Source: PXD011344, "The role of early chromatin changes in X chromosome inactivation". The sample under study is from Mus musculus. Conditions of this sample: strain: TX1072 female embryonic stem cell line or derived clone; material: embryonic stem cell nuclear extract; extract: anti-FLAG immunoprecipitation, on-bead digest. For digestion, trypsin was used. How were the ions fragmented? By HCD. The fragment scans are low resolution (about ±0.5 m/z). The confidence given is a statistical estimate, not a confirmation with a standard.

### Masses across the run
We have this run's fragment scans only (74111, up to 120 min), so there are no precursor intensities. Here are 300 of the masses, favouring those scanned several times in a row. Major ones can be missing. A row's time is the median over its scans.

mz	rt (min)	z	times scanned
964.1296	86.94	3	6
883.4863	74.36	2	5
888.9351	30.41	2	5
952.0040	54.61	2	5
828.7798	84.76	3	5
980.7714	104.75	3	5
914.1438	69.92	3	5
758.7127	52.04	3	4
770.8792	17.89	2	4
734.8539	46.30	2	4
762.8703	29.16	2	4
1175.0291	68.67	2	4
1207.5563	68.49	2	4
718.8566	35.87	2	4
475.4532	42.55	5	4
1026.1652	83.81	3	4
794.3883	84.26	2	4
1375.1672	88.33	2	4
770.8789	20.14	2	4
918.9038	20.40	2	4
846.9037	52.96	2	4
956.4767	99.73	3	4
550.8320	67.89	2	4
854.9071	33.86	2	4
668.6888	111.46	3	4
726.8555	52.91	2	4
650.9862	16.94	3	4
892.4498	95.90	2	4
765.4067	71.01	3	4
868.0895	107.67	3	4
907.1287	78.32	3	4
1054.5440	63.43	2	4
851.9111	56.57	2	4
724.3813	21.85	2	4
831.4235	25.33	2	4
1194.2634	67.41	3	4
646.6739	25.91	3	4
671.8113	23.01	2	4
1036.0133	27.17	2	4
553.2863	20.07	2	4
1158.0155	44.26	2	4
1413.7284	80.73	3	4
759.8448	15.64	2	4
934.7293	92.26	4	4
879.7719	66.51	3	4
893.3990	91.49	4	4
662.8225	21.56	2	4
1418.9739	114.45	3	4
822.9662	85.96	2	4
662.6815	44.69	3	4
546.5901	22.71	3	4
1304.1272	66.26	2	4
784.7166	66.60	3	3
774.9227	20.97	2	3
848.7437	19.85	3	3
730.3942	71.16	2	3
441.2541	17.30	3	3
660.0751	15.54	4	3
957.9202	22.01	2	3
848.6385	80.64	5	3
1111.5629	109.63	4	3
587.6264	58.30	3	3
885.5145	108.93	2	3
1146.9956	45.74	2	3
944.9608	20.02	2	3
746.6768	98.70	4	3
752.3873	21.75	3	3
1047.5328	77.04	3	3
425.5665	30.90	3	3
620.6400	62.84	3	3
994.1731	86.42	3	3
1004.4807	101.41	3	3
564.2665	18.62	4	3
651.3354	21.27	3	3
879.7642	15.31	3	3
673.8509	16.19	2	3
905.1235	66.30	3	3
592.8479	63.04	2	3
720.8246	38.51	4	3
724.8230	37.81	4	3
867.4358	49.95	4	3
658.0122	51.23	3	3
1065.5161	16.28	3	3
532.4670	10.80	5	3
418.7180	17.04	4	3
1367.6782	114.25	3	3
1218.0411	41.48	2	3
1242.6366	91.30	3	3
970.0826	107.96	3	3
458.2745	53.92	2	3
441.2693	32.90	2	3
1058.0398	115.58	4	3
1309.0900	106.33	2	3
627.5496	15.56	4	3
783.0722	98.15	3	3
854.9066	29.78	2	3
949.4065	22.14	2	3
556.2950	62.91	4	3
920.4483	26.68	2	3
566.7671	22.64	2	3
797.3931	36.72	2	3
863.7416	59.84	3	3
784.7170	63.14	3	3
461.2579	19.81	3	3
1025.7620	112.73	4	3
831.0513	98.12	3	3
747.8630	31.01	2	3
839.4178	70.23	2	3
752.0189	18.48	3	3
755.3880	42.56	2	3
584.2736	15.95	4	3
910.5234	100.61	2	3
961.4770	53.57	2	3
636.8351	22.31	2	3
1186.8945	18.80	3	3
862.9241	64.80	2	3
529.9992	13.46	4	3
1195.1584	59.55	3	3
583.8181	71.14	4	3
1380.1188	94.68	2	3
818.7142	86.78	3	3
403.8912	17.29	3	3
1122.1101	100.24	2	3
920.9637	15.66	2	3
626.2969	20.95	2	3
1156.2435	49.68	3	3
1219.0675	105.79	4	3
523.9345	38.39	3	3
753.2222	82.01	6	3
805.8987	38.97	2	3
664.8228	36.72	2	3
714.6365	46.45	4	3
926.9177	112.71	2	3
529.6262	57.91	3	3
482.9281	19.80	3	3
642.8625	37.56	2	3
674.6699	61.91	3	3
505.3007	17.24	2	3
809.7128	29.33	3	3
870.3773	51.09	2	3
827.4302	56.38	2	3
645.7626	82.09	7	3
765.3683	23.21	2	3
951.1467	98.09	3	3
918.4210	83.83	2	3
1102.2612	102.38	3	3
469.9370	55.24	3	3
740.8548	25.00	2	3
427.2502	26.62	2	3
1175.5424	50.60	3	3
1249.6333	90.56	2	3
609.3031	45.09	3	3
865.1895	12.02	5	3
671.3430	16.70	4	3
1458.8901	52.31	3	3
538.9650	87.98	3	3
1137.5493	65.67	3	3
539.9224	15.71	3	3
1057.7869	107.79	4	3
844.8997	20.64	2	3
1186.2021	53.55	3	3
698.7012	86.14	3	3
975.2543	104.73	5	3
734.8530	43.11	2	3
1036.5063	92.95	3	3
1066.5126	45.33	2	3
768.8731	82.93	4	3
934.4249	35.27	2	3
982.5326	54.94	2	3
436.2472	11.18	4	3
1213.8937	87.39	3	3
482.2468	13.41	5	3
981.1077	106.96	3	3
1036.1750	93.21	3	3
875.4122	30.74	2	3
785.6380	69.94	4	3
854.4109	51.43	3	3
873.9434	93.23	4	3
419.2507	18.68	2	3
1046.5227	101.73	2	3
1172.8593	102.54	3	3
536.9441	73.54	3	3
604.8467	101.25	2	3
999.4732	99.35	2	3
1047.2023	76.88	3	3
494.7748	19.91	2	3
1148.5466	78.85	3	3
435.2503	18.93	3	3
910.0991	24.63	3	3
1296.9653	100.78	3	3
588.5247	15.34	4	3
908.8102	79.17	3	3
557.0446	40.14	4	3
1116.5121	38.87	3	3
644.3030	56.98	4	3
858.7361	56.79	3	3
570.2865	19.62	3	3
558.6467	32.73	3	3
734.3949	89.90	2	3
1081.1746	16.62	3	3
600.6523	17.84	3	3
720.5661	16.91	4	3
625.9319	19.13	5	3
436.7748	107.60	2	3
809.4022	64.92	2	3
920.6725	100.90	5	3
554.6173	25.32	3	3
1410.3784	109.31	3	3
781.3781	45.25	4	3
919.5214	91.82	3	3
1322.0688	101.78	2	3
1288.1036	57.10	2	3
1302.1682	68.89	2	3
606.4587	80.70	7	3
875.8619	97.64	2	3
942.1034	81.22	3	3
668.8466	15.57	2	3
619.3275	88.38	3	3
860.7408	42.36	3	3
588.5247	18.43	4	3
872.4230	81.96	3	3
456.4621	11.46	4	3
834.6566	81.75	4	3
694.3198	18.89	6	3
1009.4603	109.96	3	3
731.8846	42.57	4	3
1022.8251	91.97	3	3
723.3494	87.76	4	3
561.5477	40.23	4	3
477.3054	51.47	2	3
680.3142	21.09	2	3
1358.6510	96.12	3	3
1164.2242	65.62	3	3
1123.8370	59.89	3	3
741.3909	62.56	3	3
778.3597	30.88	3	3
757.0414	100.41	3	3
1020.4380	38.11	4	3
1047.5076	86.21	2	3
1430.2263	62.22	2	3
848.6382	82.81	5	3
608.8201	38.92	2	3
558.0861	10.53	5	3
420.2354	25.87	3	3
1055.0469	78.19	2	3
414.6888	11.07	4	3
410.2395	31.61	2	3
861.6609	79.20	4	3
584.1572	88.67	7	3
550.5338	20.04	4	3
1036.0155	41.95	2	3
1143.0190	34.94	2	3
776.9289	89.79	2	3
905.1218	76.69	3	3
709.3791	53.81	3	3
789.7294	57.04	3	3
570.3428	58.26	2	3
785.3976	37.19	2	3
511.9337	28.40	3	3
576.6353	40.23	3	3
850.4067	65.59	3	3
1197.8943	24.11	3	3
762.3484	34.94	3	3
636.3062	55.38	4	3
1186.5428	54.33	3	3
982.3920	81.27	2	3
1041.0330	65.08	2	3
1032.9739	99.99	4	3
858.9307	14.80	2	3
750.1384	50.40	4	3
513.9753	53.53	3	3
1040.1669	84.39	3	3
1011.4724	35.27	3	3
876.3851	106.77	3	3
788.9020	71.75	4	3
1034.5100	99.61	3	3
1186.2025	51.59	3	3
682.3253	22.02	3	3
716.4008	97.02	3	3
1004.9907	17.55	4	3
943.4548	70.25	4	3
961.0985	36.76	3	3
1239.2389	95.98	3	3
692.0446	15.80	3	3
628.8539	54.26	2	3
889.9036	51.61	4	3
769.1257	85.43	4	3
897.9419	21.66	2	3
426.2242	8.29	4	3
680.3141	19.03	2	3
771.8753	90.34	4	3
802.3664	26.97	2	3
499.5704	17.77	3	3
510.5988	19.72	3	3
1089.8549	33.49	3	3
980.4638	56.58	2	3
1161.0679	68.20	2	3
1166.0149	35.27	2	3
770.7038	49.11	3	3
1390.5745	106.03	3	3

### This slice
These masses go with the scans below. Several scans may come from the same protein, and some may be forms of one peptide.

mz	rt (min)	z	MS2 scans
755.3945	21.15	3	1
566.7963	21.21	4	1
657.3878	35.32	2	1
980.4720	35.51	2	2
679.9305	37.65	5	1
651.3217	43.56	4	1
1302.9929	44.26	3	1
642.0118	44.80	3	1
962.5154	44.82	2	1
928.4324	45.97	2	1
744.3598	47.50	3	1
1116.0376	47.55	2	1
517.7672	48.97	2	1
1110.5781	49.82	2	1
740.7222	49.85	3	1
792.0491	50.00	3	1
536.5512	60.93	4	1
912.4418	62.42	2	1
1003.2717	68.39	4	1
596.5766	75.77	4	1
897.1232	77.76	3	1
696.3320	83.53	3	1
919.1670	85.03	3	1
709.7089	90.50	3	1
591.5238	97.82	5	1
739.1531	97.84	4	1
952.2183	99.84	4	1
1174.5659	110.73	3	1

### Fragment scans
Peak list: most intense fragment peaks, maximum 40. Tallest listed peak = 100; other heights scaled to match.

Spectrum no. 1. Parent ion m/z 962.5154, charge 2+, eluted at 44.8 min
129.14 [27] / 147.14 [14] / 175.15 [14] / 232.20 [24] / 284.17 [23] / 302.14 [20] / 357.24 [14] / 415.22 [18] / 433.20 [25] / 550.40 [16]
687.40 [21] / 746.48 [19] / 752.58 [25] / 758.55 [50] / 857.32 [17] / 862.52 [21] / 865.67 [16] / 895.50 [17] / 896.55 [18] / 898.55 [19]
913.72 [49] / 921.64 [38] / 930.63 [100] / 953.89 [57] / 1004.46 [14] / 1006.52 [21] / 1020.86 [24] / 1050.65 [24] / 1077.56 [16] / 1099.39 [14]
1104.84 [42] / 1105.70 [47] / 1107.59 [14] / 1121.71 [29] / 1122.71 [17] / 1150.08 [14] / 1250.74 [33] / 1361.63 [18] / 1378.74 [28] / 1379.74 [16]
Assigned peaks: {"y1 +K": 147.14, "y4 +KFK": 550.40, "y6 +SD": 752.58, "y7 +I": 865.67, "y9 +NA": 1050.65, "y10 +A": 1121.71, "y11 +E": 1250.74, "y12 +Q": 1378.74, "y13^2+ +I": 746.48, "y15^2+ +TM": 862.52, "b3 +LST": 302.14, "b4 +M": 433.20, "y1-H2O": 129.14, "b3-H2O": 284.17, "b4-H2O": 415.22, "precursor-H2O^2+": 953.89, "y10 isotope": 1122.71, "y12 isotope": 1379.74}
Candidate: LSTMIQEANAISDKFKK 99%

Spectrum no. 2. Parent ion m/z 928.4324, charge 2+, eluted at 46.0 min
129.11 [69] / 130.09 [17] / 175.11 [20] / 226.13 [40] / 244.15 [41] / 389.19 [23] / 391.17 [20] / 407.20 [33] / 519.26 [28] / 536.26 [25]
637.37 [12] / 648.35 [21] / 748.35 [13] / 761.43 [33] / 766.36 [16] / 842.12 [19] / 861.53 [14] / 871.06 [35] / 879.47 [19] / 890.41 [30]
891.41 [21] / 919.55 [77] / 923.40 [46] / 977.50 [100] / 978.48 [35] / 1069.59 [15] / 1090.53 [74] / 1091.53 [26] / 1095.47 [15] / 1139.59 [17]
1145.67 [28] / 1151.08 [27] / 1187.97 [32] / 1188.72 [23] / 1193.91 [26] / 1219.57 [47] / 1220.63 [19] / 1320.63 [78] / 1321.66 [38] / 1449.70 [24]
Assigned peaks: {"y1 +R": 175.11, "y3 +SE": 391.17, "y5 +EQ": 648.35, "y6 +L": 761.43, "y7 +E": 890.41, "y8 +S": 977.50, "y9 +L": 1090.53, "y10 +E": 1219.57, "y11 +T": 1320.63, "y12 +E": 1449.70, "y14^2+ +KY": 871.06, "b2 +DK": 244.15, "b3 +Y": 407.20, "b4 +E": 536.26, "b5 +T": 637.37, "b6 +E": 766.36, "b7 +L": 879.47, "b9 +SE": 1095.47, "b2-H2O": 226.13, "b3-H2O": 389.19, "b6-H2O": 748.35, "b7-H2O": 861.53, "y4 or b4-NH3": 519.26, "precursor-H2O^2+": 919.55, "y7 isotope": 891.41, "y8 isotope": 978.48, "y9 isotope": 1091.53, "y10 isotope": 1220.63, "y11 isotope": 1321.66}
Candidate: DKYETELSELEQSER 99%

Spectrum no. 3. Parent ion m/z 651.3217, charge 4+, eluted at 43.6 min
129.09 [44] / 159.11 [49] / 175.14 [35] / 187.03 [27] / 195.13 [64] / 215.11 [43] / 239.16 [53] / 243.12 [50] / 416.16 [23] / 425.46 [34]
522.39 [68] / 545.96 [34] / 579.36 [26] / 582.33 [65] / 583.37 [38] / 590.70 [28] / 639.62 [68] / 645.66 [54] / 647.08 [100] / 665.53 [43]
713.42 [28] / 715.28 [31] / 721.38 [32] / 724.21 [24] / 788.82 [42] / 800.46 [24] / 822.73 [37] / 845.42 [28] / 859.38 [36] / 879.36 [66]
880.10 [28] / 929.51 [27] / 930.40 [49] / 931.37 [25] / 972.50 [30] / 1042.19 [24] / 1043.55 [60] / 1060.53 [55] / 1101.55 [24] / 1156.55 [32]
Assigned peaks: {"y1 +R": 175.14, "y3^2+ +TI": 195.13, "y7": 859.38, "y8 +A": 930.40, "y9 +I": 1043.55, "y9^2+": 522.39, "y10 +L": 1156.55, "y22^3+": 788.82, "y23^3+ +T": 822.73, "b2 +HT": 239.16, "b8^2+": 425.46, "b10^2+ +IQ": 545.96, "b12^2+ +LS": 645.66, "b14^2+ +GV": 724.21, "b17^3+ +LIA": 582.33, "b8-H2O^2+": 416.16, "precursor-H2O^4+": 647.08, "y8 isotope": 931.37}
Candidate: HTPSSSHDIQLSGVLIADDHCTIR 90%

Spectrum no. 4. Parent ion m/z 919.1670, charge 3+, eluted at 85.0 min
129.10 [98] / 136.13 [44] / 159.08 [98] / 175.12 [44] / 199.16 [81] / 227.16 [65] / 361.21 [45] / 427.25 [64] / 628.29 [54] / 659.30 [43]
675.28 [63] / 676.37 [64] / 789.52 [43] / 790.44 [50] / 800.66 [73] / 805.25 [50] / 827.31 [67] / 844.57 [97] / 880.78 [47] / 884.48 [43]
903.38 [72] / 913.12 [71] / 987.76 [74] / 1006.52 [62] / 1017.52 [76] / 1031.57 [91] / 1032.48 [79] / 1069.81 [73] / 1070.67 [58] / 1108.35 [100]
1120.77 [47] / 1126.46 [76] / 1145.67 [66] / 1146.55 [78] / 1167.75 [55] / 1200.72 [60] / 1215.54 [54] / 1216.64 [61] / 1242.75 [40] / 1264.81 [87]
Assigned peaks: {"y1 +R": 175.12, "y5": 659.30, "y6 +M": 790.44, "y8 +VQ": 1017.52, "y9 +E": 1146.55, "y18^2+": 1108.35, "y20^3+ +AL": 800.66, "y21^2+ +E": 1264.81, "b2 +IL": 227.16, "b4 +EA": 427.25, "b10": 1167.75, "b14^2+": 805.25, "a2": 199.16, "precursor-H2O^3+": 913.12}
Candidate: ILEALEIEKQKIAEEVQMLQENR as its M+1 isotope 85%

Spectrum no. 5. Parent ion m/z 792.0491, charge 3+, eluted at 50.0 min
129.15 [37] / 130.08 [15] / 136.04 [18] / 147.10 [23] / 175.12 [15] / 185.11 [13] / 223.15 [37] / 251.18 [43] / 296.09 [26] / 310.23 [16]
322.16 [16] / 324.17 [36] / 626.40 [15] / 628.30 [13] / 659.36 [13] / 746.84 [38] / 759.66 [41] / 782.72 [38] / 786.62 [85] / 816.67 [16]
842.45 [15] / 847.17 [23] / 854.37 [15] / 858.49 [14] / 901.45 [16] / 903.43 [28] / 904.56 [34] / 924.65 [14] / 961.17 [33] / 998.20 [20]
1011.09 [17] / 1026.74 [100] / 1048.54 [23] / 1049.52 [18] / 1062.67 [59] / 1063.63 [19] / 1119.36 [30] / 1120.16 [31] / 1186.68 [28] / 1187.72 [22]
Assigned peaks: {"y1 +K": 147.10, "y2 +Y": 310.23, "y5 +YGE": 659.36, "y7 +IE": 901.45, "y8 +F": 1048.54, "y13^2+": 816.67, "y15^2+ +TD": 924.65, "y17^2+ +FE": 1062.67, "y18^2+ +L": 1119.36, "y18^3+": 746.84, "b2 +HL": 251.18, "b5 +FET": 628.30, "b7 +DV": 842.45, "b14^2+": 858.49, "y1-H2O": 129.15, "a2": 223.15, "immonium Y": 136.04, "y8 isotope": 1049.52}
Candidate: HLFETDVQNNKFIEYGEYK 99%

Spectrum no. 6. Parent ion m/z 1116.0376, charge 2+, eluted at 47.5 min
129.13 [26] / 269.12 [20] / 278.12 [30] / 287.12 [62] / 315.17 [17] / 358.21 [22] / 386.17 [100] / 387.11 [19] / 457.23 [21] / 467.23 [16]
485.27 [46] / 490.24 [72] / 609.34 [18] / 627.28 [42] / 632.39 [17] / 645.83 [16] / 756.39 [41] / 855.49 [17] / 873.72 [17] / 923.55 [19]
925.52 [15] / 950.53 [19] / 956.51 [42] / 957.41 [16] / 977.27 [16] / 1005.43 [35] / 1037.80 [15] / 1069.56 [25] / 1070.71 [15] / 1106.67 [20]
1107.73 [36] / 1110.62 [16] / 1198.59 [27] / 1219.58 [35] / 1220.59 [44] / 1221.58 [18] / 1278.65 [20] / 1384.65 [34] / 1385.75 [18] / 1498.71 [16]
Assigned peaks: {"y2 +MK": 278.12, "y4 +PD": 490.24, "y5 +H": 627.28, "y6 +E": 756.39, "y7 +V": 855.49, "y8 +T": 956.51, "y9 +I": 1069.56, "y10 +E": 1198.59, "y12 +GE": 1384.65, "y13 +N": 1498.71, "y16^2+ +VFT": 923.55, "b3 +ASQ": 287.12, "b4 +V": 386.17, "b5 +V": 485.27, "b6 +F": 632.39, "y1-H2O": 129.13, "y5-H2O": 609.34, "b3-H2O": 269.12, "b5-H2O": 467.23, "a4": 358.21, "a5": 457.23, "b4 isotope": 387.11, "y8 isotope": 957.41, "y9 isotope": 1070.71, "y12 isotope": 1385.75}
Candidate: ASQVVFTNGEEITVEHPDMK 99%

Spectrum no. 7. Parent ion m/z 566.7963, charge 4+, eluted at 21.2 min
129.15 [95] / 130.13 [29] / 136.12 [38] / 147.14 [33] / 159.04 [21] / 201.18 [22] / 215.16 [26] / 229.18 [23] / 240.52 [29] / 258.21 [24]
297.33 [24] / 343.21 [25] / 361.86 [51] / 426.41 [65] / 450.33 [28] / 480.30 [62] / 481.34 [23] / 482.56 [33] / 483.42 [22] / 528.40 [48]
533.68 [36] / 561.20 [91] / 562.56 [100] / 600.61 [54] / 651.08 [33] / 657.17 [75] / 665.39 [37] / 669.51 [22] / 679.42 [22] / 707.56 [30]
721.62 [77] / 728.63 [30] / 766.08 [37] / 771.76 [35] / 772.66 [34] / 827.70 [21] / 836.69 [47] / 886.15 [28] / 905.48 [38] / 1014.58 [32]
Assigned peaks: {"y1 +K": 147.14, "y7": 665.39, "y12^2+": 651.08, "y13^2+ +L": 707.56, "y14^2+ +E": 771.76, "y15^2+ +E": 836.69, "b3 +RAD": 343.21, "b4 +H": 480.30, "b4^2+": 240.52, "b5^2+ +L": 297.33, "b6^2+ +E": 361.86, "b7^2+ +E": 426.41, "y15-H2O^2+": 827.70, "a1 or y1-H2O": 129.15, "precursor-H2O^4+": 562.56, "b4 isotope": 481.34}
Candidate: RADHLEELLEQHKGSSLSSK 90%

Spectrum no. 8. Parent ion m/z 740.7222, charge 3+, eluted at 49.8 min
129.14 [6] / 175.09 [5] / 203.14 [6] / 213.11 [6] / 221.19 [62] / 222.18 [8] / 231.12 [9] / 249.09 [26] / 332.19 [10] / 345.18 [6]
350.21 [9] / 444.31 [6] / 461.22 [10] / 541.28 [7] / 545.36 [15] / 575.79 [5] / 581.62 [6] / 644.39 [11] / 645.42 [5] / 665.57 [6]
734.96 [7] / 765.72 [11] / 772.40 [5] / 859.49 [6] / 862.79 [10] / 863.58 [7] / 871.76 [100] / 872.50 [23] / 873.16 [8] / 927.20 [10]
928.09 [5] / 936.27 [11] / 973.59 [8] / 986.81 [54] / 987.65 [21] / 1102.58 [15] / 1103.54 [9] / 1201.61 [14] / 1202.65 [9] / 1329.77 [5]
Assigned peaks: {"y1 +R": 175.09, "y3 +AV": 345.18, "y4 +V": 444.31, "y5 +T": 545.36, "y6 +V": 644.39, "y7 +Q": 772.40, "y8 +S": 859.49, "y9 +N": 973.59, "y10 +E": 1102.58, "y11 +V": 1201.61, "y12 +K": 1329.77, "y12^2+": 665.57, "y14^2+ +SL": 765.72, "y16^2+ +PD": 871.76, "y16^3+": 581.62, "y17^2+ +E": 936.27, "y18^2+ +T": 986.81, "b2 +TF": 249.09, "b3 +T": 350.21, "y17-H2O^2+": 927.20, "b2-H2O": 231.12, "b3-H2O": 332.19, "b4-H2O": 461.22, "a2": 221.19, "precursor-H2O^3+": 734.96, "y6 isotope": 645.42, "y10 isotope": 1103.54, "y11 isotope": 1202.65}
Candidate: TFTEPDSLKVENSQVTVAVR 99%

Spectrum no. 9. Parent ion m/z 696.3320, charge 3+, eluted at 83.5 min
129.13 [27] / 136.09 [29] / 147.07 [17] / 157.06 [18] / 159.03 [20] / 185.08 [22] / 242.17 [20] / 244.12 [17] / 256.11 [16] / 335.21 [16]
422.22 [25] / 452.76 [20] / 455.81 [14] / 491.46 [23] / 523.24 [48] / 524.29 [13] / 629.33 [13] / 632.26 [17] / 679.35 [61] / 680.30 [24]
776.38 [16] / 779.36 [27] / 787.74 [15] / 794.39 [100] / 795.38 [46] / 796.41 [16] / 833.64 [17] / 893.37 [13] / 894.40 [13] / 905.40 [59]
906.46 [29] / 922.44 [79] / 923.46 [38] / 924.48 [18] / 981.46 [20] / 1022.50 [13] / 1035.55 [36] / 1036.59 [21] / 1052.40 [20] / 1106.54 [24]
Assigned peaks: {"y1 +K": 147.07, "y3 +GM": 335.21, "y4 +S": 422.22, "y5 +T": 523.24, "y7 +GV": 679.35, "y8 +D": 794.39, "y9 +Q": 922.44, "y10 +L": 1035.55, "y11 +A": 1106.54, "b6": 632.26, "b7 +F": 779.36, "b8^2+ +M": 455.81, "b9 +A": 981.46, "b9^2+": 491.46, "b10 +A": 1052.40, "b16^2+": 833.64, "b18^2+ +SG": 905.40, "y1-H2O": 129.13, "y8-H2O": 776.38, "b3-H2O": 256.11, "b8-NH3": 893.37, "a2": 159.03, "y5 isotope": 524.29, "y7 isotope": 680.30, "y8 isotope": 795.38, "y9 isotope": 923.46, "y10 isotope": 1036.59}
Candidate: VSSTQEFMAALQDGVTSGMK 99%

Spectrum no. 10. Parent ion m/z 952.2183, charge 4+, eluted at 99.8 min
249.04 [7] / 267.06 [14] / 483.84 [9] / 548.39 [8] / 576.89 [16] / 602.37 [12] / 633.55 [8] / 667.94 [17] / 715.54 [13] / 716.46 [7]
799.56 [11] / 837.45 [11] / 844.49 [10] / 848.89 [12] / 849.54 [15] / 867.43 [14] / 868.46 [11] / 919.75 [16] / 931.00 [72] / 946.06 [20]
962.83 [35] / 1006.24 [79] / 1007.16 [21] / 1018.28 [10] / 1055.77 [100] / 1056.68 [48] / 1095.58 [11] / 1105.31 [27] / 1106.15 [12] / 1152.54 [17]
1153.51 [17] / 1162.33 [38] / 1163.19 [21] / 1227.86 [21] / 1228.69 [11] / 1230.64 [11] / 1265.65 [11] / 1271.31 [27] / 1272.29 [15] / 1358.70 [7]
Assigned peaks: {"y5": 602.37, "y6 +L": 715.54, "y7 +E": 844.49, "y10 +SWL": 1230.64, "y11 +Q": 1358.70, "y14^2+ +SDI": 837.45, "y16^2+ +SY": 962.83, "y17^2+ +S": 1006.24, "y18^2+ +V": 1055.77, "y19^2+ +V": 1105.31, "y20^2+ +N": 1162.33, "y21^2+ +M": 1227.86, "y22^2+ +S": 1271.31, "b2 +EH": 267.06, "b8": 867.43, "b9^2+ +V": 483.84, "b10 +E": 1095.58, "b10^2+": 548.39, "b11 +G": 1152.54, "b11^2+": 576.89, "b12 +L": 1265.65, "b12^2+": 633.55, "b15^2+ +SMN": 799.56, "b16^2+ +V": 848.89, "b2-H2O": 249.04, "y6 isotope": 716.46}
Candidate: EHPVSGPYVEGLSMNVVSSYSDIQSWLELGNKQR 99%

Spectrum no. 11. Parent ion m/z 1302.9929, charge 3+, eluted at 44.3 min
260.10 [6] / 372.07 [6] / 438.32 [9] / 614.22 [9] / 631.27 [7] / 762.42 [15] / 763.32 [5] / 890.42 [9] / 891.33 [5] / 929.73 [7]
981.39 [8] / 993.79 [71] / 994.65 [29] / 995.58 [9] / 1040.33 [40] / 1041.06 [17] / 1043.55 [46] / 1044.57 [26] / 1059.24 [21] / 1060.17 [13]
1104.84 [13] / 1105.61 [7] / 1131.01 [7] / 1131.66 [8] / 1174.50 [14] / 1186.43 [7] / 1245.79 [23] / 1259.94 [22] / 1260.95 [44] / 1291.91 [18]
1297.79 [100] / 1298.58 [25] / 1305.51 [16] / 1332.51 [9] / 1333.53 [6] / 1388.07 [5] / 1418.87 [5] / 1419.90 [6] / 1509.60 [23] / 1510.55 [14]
Assigned peaks: {"y4": 438.32, "y13": 1418.87, "y18^2+": 1040.33, "y19^2+ +E": 1104.84, "y23^2+": 1332.51, "y26^2+ +PQE": 1509.60, "y29^3+ +NMK": 1131.01, "b2 +MQ": 260.10, "b5 +QEN": 631.27, "b6 +M": 762.42, "b7 +K": 890.42, "y27-H2O^3+": 1043.55, "b5-NH3": 614.22, "b6 isotope": 763.32, "b7 isotope": 891.33, "y13 isotope": 1419.90}
Candidate: MQQENMKPQEQLTLEPYERDHAVVVGVYRPPPK 90%

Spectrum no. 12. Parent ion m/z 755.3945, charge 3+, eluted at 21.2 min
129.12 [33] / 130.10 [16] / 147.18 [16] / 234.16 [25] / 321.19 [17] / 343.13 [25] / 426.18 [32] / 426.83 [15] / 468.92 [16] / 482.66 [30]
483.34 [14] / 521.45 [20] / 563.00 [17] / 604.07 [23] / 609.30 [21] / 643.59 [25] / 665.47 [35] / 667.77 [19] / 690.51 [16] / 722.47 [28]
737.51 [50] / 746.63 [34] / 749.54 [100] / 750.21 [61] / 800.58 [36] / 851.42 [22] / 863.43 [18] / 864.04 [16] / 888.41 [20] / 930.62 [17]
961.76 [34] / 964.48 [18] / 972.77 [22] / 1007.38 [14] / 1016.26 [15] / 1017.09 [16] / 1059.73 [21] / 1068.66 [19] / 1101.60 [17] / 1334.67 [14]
The same neutral mass as scan 7, at another charge and at about the same time. The peaks in common include that scan's b3, b7^2+, y1 and y7.
Assigned peaks: {"y1 +K": 147.18, "y2 +S": 234.16, "y3 +S": 321.19, "y5 +SL": 521.45, "y7 +GS": 665.47, "y9 +HK": 930.62, "y17^2+": 961.76, "b3 +RAD": 343.13, "b6 +HLE": 722.47, "b7 +E": 851.42, "b7^2+": 426.18, "b8 +L": 964.48, "b8^2+": 482.66, "b10^2+ +LE": 604.07, "b11 +Q": 1334.67, "b11^2+": 667.77, "b13^2+ +HK": 800.58, "b17^2+": 972.77, "b18^2+ +S": 1016.26, "b19^2+ +S": 1059.73, "b15-H2O^2+": 863.43, "a1 or y1-H2O": 129.12, "precursor-H2O^3+": 749.54}
Candidate: RADHLEELLEQHKGSSLSSK 99%

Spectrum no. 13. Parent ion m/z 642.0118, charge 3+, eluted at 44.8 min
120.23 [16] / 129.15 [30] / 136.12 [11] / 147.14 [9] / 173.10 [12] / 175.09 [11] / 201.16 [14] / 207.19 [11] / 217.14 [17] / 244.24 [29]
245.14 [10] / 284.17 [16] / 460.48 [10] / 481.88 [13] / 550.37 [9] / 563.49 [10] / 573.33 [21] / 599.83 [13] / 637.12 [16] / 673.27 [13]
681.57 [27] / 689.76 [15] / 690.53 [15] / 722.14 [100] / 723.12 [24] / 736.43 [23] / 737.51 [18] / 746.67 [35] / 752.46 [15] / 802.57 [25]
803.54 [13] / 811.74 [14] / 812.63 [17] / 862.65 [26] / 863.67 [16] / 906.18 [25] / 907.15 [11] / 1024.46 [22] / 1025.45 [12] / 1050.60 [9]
Same neutral mass as scan 1, in a different charge state and at about the same time. Shared peaks include scan 1's y1, y4, y6, y9, y13^2+ and y15^2+.
Assigned peaks: {"y1 +K": 147.14, "y4 +KFK": 550.37, "y6 +SD": 752.46, "y9 +NAI": 1050.60, "y12^2+ +QEA": 689.76, "y13^2+ +I": 746.67, "y14^2+ +M": 811.74, "y15^2+ +T": 862.65, "y16^2+ +S": 906.18, "b2 +LS": 201.16, "b3-H2O": 284.17, "a2": 173.10, "immonium F": 120.23}
Candidate: LSTMIQEANAISDKFKK 99%

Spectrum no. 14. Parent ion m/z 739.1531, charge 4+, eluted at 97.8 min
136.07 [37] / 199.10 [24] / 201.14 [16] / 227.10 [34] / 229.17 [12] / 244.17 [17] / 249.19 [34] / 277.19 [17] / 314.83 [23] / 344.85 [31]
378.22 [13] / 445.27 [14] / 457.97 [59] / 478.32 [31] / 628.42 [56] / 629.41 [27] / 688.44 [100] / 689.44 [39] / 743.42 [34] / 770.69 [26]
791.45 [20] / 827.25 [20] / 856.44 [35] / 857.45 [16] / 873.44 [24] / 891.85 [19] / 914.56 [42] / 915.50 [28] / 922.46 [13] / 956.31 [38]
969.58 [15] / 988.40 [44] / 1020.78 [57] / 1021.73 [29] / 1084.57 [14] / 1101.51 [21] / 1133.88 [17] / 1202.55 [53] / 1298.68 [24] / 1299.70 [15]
Assigned peaks: {"y2 +PK": 244.17, "y4 +PH": 478.32, "y6 +PL": 688.44, "y6^2+": 344.85, "y8 +PE": 914.56, "y8^2+": 457.97, "b6": 628.42, "b6^2+": 314.83, "b7 +D": 743.42, "b8 +L": 856.44, "b9 +L": 969.58, "b10 +D": 1084.57, "b12 +TL": 1298.68, "b14^2+ +KL": 770.69, "b15^2+ +L": 827.25, "b16^2+ +E": 891.85, "b17^2+ +E": 956.31, "b18^2+ +E": 1020.78, "b20^2+ +PE": 1133.88, "b6 isotope": 629.41, "y6 isotope": 689.44, "b8 isotope": 857.45, "y8 isotope": 915.50, "b12 isotope": 1299.70}
Candidate: ARATLDDLLDTLKLLEEEPEPLPHPK 99%

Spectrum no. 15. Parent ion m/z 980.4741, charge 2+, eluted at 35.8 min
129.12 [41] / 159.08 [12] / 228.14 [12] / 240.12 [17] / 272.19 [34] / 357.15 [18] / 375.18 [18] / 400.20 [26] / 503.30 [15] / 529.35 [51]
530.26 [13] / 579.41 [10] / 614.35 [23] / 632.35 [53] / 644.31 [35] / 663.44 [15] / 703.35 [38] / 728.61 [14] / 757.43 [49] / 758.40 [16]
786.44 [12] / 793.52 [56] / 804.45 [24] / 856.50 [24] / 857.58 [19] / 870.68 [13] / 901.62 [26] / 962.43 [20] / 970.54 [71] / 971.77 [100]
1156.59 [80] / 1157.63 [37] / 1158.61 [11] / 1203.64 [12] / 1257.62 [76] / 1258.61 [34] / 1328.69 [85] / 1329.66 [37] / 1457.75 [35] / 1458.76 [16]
Assigned peaks: {"y2 +PR": 272.19, "y3 +Q": 400.20, "y4 +E": 529.35, "y5 +D": 644.31, "y6 +L": 757.43, "y7 +V": 856.50, "y8 +N": 970.54, "y9 +W": 1156.59, "y10 +T": 1257.62, "y11 +A": 1328.69, "y12 +E": 1457.75, "y13^2+ +K": 793.52, "y15^2+ +SE": 901.62, "b4": 375.18, "b5 +K": 503.30, "b6 +E": 632.35, "b7 +A": 703.35, "b8 +T": 804.45, "b11 +WNV": 1203.64, "b3-H2O": 228.14, "b4-H2O": 357.15, "b6-H2O": 614.35, "b8-H2O": 786.44, "a9": 962.43, "precursor-H2O^2+": 971.77, "y4 isotope": 530.26, "y6 isotope": 758.40, "y9 isotope": 1157.63, "y10 isotope": 1258.61, "y11 isotope": 1329.66, "y12 isotope": 1458.76}
Candidate: ASSEKEATWNVLDEQPR 99%

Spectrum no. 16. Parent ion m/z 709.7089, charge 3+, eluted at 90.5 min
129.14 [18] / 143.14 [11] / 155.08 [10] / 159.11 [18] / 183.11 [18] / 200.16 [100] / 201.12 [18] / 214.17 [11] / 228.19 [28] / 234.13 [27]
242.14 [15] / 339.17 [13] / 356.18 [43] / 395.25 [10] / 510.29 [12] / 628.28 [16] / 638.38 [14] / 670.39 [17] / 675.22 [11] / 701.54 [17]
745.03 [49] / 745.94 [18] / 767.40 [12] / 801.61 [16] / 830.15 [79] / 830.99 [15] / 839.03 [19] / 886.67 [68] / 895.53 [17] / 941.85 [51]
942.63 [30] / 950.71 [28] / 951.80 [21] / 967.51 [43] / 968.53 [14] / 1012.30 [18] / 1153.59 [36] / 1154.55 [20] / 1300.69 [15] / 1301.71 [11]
Assigned peaks: {"y2 +SK": 234.13, "y4 +FE": 510.29, "y5 +K": 638.38, "y6 +E": 767.40, "y8 +SL": 967.51, "y9 +W": 1153.59, "y10 +F": 1300.69, "y11^2+ +T": 701.54, "y12^2+ +S": 745.03, "y13^2+ +I": 801.61, "y14^2+ +G": 830.15, "y15^2+ +L": 886.67, "y16^2+ +Q": 950.71, "b2 +NL": 228.19, "b3 +Q": 356.18, "y1-H2O": 129.14, "b3-NH3": 339.17, "a2": 200.16, "immonium W": 159.11, "y8 isotope": 968.53, "y9 isotope": 1154.55, "y10 isotope": 1301.71}
Candidate: NLQLGISTFWSLEKFESK 99%

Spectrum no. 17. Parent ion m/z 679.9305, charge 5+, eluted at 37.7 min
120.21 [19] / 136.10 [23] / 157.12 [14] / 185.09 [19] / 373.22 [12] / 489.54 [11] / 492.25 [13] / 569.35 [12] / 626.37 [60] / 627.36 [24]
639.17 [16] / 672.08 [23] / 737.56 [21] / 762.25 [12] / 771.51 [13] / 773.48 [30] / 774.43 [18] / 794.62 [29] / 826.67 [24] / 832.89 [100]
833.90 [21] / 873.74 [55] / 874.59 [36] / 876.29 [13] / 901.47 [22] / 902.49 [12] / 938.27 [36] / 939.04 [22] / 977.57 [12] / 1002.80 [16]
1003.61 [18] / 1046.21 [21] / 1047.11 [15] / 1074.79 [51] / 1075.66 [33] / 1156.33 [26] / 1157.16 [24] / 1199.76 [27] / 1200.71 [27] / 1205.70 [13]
Assigned peaks: no ion series assigned
Candidate: none found

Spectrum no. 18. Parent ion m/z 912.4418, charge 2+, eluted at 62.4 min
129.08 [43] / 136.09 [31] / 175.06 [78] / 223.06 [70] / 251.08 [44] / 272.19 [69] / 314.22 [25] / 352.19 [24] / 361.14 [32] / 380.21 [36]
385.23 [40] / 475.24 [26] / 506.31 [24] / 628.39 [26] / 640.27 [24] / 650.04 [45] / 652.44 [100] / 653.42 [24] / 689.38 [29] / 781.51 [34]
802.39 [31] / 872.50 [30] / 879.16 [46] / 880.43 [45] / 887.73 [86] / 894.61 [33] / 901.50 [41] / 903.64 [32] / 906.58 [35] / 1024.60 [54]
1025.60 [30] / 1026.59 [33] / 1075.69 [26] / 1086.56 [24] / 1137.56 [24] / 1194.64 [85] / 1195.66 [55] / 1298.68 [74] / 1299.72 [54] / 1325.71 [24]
Assigned peaks: {"y1 +R": 175.06, "y2 +P": 272.19, "y3 +I": 385.23, "y6 +PGI": 652.44, "y7 +E": 781.51, "y9 +NE": 1024.60, "y10 +L": 1137.56, "y11 +G": 1194.64, "y12 +M": 1325.71, "b2 +SY": 251.08, "b3 +T": 352.19, "a2": 223.06, "precursor-H2O^2+": 903.64, "immonium Y": 136.09, "y6 isotope": 653.42, "y9 isotope": 1025.60, "y11 isotope": 1195.66}
Candidate: SYTM[Oxidation]MGLNEEPGIIPR 80%; alternatively SYTMM[Oxidation]GLNEEPGIIPR 15%

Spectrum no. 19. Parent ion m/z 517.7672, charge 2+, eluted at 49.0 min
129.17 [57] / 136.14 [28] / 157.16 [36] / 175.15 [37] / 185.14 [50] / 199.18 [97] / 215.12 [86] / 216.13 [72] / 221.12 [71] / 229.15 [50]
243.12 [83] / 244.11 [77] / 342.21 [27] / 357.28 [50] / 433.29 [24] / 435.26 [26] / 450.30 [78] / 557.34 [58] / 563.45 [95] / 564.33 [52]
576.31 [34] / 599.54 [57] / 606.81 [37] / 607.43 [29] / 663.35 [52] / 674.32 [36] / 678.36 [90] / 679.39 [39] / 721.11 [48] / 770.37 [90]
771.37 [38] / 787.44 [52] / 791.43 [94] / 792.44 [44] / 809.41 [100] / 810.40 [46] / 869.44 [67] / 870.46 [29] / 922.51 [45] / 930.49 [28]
Assigned peaks: {"y1 +R": 175.15, "y4 +GAF": 450.30, "y5 +I": 563.45, "y6 +D": 678.36, "y7 +L": 791.43, "b3 +NEL": 357.28, "y1-H2O": 157.16, "y4-NH3": 433.29, "y6 isotope": 679.39, "y7 isotope": 792.44}
Candidate: NELDIGAFR 90%

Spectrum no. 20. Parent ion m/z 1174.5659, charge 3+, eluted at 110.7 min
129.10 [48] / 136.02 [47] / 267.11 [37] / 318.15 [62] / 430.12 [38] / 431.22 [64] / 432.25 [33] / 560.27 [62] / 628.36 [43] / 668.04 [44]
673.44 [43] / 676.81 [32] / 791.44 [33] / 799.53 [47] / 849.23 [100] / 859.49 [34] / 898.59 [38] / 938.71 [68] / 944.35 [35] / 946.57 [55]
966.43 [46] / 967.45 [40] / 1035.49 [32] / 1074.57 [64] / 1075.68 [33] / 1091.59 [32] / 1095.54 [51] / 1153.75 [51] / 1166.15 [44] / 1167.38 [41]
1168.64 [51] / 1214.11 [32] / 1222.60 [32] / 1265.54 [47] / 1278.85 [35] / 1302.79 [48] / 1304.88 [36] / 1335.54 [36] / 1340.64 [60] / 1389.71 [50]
Compared with scan 10, this peptide measures about 284.17 Da lighter. Shared peaks include scan 10's b2, b10, b12, b15^2+ and b16^2+. Shifted by that mass: that scan's y5 to 318.15 (y3 here), y6 to 431.22 (y4 here), y7 to 560.27 (y5 here), y10 to 946.57 (y8 here), y11 to 1074.57 (y9 here).
Assigned peaks: {"y3 +GNK": 318.15, "y4 +L": 431.22, "y5 +E": 560.27, "y6 +L": 673.44, "y7 +W": 859.49, "y8 +S": 946.57, "y9 +Q": 1074.57, "y11 +DI": 1302.79, "y12 +S": 1389.71, "y22^2+": 1214.11, "y23^2+ +E": 1278.85, "b2 +EH": 267.11, "b9": 966.43, "b10 +E": 1095.54, "b12 +GL": 1265.54, "b13^2+ +S": 676.81, "b15^2+ +MN": 799.53, "b16^2+ +V": 849.23, "b17^2+ +V": 898.59, "y1-H2O": 129.10, "immonium Y": 136.02, "y9 isotope": 1075.68}
Candidate: EHPVSGPYVEGLSMNVVSSYSDIQSWLELGNK 99%

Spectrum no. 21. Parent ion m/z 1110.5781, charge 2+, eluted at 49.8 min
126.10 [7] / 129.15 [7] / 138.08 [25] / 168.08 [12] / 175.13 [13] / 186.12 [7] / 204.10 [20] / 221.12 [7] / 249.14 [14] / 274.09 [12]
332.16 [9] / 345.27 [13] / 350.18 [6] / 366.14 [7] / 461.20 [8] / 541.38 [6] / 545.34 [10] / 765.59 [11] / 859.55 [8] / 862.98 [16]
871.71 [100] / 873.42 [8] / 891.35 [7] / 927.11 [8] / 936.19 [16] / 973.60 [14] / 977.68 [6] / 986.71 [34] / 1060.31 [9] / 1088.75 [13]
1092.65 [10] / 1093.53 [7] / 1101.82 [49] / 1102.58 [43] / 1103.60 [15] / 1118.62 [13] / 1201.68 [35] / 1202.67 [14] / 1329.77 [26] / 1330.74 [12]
The same neutral mass as scan 8, at another charge and at about the same time. The peaks in common include that scan's y9, y10, y11, y12, y14^2+, y16^2+, y17^2+ and y18^2+.
Assigned peaks: {"y1 +R": 175.13, "y2 +V": 274.09, "y3 +A": 345.27, "y5 +TV": 545.34, "y8 +SQV": 859.55, "y9 +N": 973.60, "y10 +E": 1102.58, "y11 +V": 1201.68, "y12 +K": 1329.77, "y14^2+ +SL": 765.59, "y16^2+ +PD": 871.71, "y17^2+ +E": 936.19, "y18^2+ +T": 986.71, "y19^2+ +F": 1060.31, "b2 +TF": 249.14, "b3 +T": 350.18, "b8": 891.35, "b10 +KV": 1118.62, "y17-H2O^2+": 927.11, "y18-H2O^2+": 977.68, "b3-H2O": 332.16, "b4-H2O": 461.20, "b8-H2O": 873.42, "a2": 221.12, "precursor-H2O^2+": 1101.82, "y10 isotope": 1103.60, "y11 isotope": 1202.67, "y12 isotope": 1330.74}
Candidate: TFTEPDSLKVENSQVTVAVR 99%

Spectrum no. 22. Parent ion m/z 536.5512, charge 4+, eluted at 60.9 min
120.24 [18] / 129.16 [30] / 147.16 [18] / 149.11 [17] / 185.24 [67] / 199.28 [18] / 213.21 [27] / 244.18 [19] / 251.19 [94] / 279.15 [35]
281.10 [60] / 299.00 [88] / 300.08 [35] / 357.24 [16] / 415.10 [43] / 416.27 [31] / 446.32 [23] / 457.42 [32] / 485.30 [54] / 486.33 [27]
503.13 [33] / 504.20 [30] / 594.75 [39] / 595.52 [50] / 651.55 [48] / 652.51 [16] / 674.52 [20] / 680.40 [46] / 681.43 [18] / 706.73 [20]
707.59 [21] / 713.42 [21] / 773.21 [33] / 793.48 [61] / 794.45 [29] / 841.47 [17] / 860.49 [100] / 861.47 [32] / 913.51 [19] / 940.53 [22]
Assigned peaks: {"y1 +K": 147.16, "y10^2+": 594.75, "y11^2+ +L": 651.55, "y13^2+ +DQ": 773.21, "b2 +HL": 251.19, "b4 +SF": 485.30, "b6 +ID": 713.42, "b6^2+": 357.24, "b7 +Q": 841.47, "y1-H2O": 129.16, "immonium F": 120.24}
Candidate: HLSFIDQLIEDKKVLSEK as its M+1 isotope 90%

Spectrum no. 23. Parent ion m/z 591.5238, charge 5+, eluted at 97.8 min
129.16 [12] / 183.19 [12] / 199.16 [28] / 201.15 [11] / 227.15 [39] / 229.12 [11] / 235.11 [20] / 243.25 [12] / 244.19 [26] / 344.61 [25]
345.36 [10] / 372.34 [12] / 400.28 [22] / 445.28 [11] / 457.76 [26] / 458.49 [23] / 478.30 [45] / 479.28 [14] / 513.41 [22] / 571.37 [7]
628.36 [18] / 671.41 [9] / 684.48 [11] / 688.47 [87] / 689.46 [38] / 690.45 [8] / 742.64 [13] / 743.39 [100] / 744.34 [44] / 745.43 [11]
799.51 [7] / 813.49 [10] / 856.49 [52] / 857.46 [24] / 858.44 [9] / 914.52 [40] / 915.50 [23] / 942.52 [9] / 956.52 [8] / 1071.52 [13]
Same neutral mass as scan 14, at another charge and at about the same time. Shared peaks include that scan's b7, b8, b17^2+, y2, y4, y6, y8 and y8^2+.
Assigned peaks: {"y2 +PK": 244.19, "y4 +PH": 478.30, "y6 +PL": 688.47, "y8 +PE": 914.52, "y8^2+": 457.76, "b4": 400.28, "b5 +L": 513.41, "b6 +D": 628.36, "b7 +D": 743.39, "b8 +L": 856.49, "b17^2+": 956.52, "y1-H2O": 129.16, "y2-NH3": 227.15, "y6-NH3": 671.41, "y7-H2O": 799.51, "b7^2+ or a4": 372.34, "y4 isotope": 479.28, "y6 isotope": 689.46, "b7 isotope": 744.34, "b8 isotope": 857.46, "y8 isotope": 915.50}
Candidate: ARATLDDLLDTLKLLEEEPEPLPHPK 90%

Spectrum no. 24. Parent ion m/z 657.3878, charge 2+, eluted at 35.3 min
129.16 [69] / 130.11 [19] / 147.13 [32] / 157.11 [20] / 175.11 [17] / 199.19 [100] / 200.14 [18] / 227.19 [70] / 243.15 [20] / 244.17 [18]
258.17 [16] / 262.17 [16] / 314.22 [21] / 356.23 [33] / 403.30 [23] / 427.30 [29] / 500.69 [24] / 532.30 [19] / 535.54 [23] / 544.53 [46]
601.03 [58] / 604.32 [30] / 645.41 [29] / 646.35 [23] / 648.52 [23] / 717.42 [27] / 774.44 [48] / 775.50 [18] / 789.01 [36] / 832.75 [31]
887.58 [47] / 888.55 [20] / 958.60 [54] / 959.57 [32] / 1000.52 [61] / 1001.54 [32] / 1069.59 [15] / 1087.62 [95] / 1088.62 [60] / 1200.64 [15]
Assigned peaks: {"y1 +K": 147.13, "y3 +KQ": 403.30, "y4 +E": 532.30, "y5 +I": 645.41, "y6 +E": 774.44, "y7 +L": 887.58, "y8 +A": 958.60, "y9 +E": 1087.62, "y9^2+": 544.53, "y10 +L": 1200.64, "y10^2+": 601.03, "b2 +IL": 227.19, "b3 +E": 356.23, "b4 +A": 427.30, "y1-H2O": 129.16, "y2-NH3": 258.17, "y5-H2O^2+": 314.22, "y9-H2O": 1069.59, "y9-H2O^2+": 535.54, "a2": 199.19, "precursor-H2O^2+": 648.52, "y6 isotope": 775.50, "y7 isotope": 888.55, "y8 isotope": 959.57, "y9 isotope": 1088.62}
Candidate: ILEALEIEKQK 99%

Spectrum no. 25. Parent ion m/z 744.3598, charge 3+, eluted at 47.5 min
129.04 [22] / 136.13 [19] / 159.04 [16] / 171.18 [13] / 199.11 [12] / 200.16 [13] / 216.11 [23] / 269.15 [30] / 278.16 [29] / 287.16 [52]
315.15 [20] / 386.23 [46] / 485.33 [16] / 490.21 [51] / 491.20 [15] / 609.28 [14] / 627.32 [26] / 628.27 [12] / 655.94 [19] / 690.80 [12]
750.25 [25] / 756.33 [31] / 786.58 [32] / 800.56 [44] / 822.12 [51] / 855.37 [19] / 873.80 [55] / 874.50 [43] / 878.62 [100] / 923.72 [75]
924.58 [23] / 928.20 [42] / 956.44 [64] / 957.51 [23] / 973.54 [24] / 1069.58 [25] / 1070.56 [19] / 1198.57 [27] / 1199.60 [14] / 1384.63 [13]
Same neutral mass as scan 6, at another charge and at about the same time. Shared peaks include that scan's y5, y6, y7, y8, y9, y10, y12 and y16^2+.
Assigned peaks: {"y2 +MK": 278.16, "y4 +PD": 490.21, "y5 +H": 627.32, "y6 +E": 756.33, "y7 +V": 855.37, "y8 +T": 956.44, "y9 +I": 1069.58, "y10 +E": 1198.57, "y12 +GE": 1384.63, "y13^2+ +N": 750.25, "y14^2+ +T": 800.56, "y15^2+ +F": 873.80, "y16^2+ +V": 923.72, "b2 +AS": 159.04, "b3 +Q": 287.16, "b4 +V": 386.23, "b5 +V": 485.33, "y1-H2O": 129.04, "y5-H2O": 609.28, "b3-H2O": 269.15, "y4 isotope": 491.20, "y5 isotope": 628.27, "y8 isotope": 957.51, "y9 isotope": 1070.56, "y10 isotope": 1199.60}
Candidate: ASQVVFTNGEEITVEHPDMK 99%

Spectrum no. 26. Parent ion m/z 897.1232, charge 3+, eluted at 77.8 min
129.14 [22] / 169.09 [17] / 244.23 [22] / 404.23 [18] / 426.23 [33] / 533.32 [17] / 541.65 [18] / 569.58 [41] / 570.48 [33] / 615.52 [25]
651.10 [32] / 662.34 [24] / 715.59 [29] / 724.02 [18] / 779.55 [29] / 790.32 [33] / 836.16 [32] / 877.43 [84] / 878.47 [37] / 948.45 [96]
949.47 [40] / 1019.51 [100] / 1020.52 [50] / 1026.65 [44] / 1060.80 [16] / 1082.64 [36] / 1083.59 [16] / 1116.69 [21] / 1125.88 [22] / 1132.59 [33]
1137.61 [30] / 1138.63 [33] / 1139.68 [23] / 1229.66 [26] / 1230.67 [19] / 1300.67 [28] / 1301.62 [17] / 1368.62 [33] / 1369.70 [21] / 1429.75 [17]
Assigned peaks: {"y3 +TQR": 404.23, "y4 +E": 533.32, "y5 +E": 662.34, "y6 +Q": 790.32, "y7 +S": 877.43, "y8 +A": 948.45, "y9 +A": 1019.51, "y10 +L": 1132.59, "y18^2+": 1060.80, "b10": 1082.64, "b10^2+": 541.65, "b11 +F": 1229.66, "b11^2+": 615.52, "b12^2+ +A": 651.10, "b13 +E": 1429.75, "b13^2+": 715.59, "b14^2+ +Q": 779.55, "b15^2+ +L": 836.16, "a3": 244.23, "b12 or y23-H2O^2+": 1300.67, "y7 isotope": 878.47, "y8 isotope": 949.47, "y9 isotope": 1020.52, "b10 isotope": 1083.59, "b11 isotope": 1230.67}
Candidate: ASLAQVVRQEFAEQLAASQEETQR 99%

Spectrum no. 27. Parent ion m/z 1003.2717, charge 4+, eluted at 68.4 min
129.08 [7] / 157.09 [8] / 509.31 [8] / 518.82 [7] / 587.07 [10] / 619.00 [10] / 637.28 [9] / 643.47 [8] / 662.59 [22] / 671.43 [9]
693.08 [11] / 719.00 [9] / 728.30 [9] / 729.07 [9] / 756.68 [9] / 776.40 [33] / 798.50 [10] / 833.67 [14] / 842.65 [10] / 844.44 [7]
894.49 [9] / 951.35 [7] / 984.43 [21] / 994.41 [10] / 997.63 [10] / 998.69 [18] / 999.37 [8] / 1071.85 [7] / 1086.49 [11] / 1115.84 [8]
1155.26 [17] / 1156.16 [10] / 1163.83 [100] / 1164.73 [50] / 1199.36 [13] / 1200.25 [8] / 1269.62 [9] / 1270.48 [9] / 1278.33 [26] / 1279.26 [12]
Assigned peaks: {"y5": 637.28, "y18^2+": 1071.85, "y20^2+ +PS": 1163.83, "y20^3+": 776.40, "y21^2+ +A": 1199.36, "y23^2+ +GT": 1278.33, "b5": 509.31, "b8 +PHT": 844.44, "b13^2+": 671.43, "b14^2+ +L": 728.30, "b15^2+ +G": 756.68, "b17^2+ +TA": 842.65, "y1-H2O": 129.08, "a2": 157.09, "y22^3+ or b17-H2O^2+": 833.67, "precursor-H2O^4+": 998.69}
Candidate: SPPVQPHTPVTISLGTAPSLQNNQPVEFNHAINYVNK as its M+1 isotope 70%

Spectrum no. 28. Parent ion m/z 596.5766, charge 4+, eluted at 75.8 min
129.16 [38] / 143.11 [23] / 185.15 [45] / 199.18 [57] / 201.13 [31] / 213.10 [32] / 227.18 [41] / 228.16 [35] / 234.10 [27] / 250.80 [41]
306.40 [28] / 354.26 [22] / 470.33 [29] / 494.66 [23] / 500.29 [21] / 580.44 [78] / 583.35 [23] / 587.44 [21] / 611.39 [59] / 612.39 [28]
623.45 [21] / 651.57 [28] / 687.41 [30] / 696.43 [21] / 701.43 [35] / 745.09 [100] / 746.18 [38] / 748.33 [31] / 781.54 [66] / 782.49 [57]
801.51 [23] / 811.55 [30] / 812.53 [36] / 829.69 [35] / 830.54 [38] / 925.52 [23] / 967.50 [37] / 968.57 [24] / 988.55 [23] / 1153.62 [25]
Assigned peaks: {"y2 +SK": 234.10, "y8": 967.50, "y9 +W": 1153.62, "y11^2+ +TF": 701.43, "y12^2+ +S": 745.09, "y13^2+ +I": 801.51, "y14^2+ +G": 829.69, "b5": 611.39, "b5^2+": 306.40, "b7 +LG": 781.54, "a5": 583.35, "a6": 696.43, "b5 isotope": 612.39, "y8 isotope": 968.57}
Candidate: VRNLQLGISTFWSLEKFESK as its M+1 isotope 99%

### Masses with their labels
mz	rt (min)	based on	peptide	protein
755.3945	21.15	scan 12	RADHLEELLEQHKGSSLSSK	Cep131
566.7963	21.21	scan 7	RADHLEELLEQHKGSSLSSK	Cep131
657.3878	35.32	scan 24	ILEALEIEKQK	Kif14
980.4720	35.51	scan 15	ASSEKEATWNVLDEQPR	Cep131
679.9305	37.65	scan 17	unlabelled	-
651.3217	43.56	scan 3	HTPSSSHDIQLSGVLIADDHCTIR	Kif14
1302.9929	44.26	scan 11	MQQENMKPQEQLTLEPYERDHAVVVGVYRPPPK	Fbl
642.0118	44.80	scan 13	LSTMIQEANAISDKFKK	Kif14
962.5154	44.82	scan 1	LSTMIQEANAISDKFKK	Kif14
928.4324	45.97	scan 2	DKYETELSELEQSER	Cep131
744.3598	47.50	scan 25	ASQVVFTNGEEITVEHPDMK	Kif14
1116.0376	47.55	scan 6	ASQVVFTNGEEITVEHPDMK	Kif14
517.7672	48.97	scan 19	NELDIGAFR	Syde2
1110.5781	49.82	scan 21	TFTEPDSLKVENSQVTVAVR	Kif14
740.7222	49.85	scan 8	TFTEPDSLKVENSQVTVAVR	Kif14
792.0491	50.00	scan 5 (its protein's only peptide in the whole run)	HLFETDVQNNKFIEYGEYK	Mpp7 (rests on one peptide)
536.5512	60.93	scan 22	HLSFIDQLIEDKKVLSEK as its M+1 isotope	Cep131
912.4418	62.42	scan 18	SYTM[Oxidation]MGLNEEPGIIPR (site uncertain)	Kif14
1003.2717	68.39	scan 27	SPPVQPHTPVTISLGTAPSLQNNQPVEFNHAINYVNK as its M+1 isotope (uncertain)	Sin3a, if the peptide is right
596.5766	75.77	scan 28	VRNLQLGISTFWSLEKFESK as its M+1 isotope	Kif14
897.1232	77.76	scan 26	ASLAQVVRQEFAEQLAASQEETQR	Cep131
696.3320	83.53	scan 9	VSSTQEFMAALQDGVTSGMK	Kif14
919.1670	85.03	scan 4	ILEALEIEKQKIAEEVQMLQENR as its M+1 isotope	Kif14
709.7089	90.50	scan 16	NLQLGISTFWSLEKFESK	Kif14
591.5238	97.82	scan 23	ARATLDDLLDTLKLLEEEPEPLPHPK	Cep131
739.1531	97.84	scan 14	ARATLDDLLDTLKLLEEEPEPLPHPK	Cep131
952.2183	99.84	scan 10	EHPVSGPYVEGLSMNVVSSYSDIQSWLELGNKQR	Kif14
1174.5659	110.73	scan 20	EHPVSGPYVEGLSMNVVSSYSDIQSWLELGNK	Kif14

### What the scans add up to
- Scans 1, 3, 4, 6, 8, 9, 10, 13, 16, 18, 20, 21, 24, 25 and 28: 12 peptides of Kinesin-like protein KIF14 (Kif14, L0N7N1). These scans cover residues 380-399, 412-431, 489-504, 558-591, 865-888, 1086-1108, 1126-1142, 1163-1182 and 1438-1457 of its 1674 residues.
- Scans 2, 7, 12, 14, 15, 22, 23 and 26: 6 peptides of Centrosomal protein of 131 kDa (Cep131, Q62036). These scans cover residues 118-134, 438-463, 607-624, 908-922, 971-994 and 1041-1060 of its 1060 residues.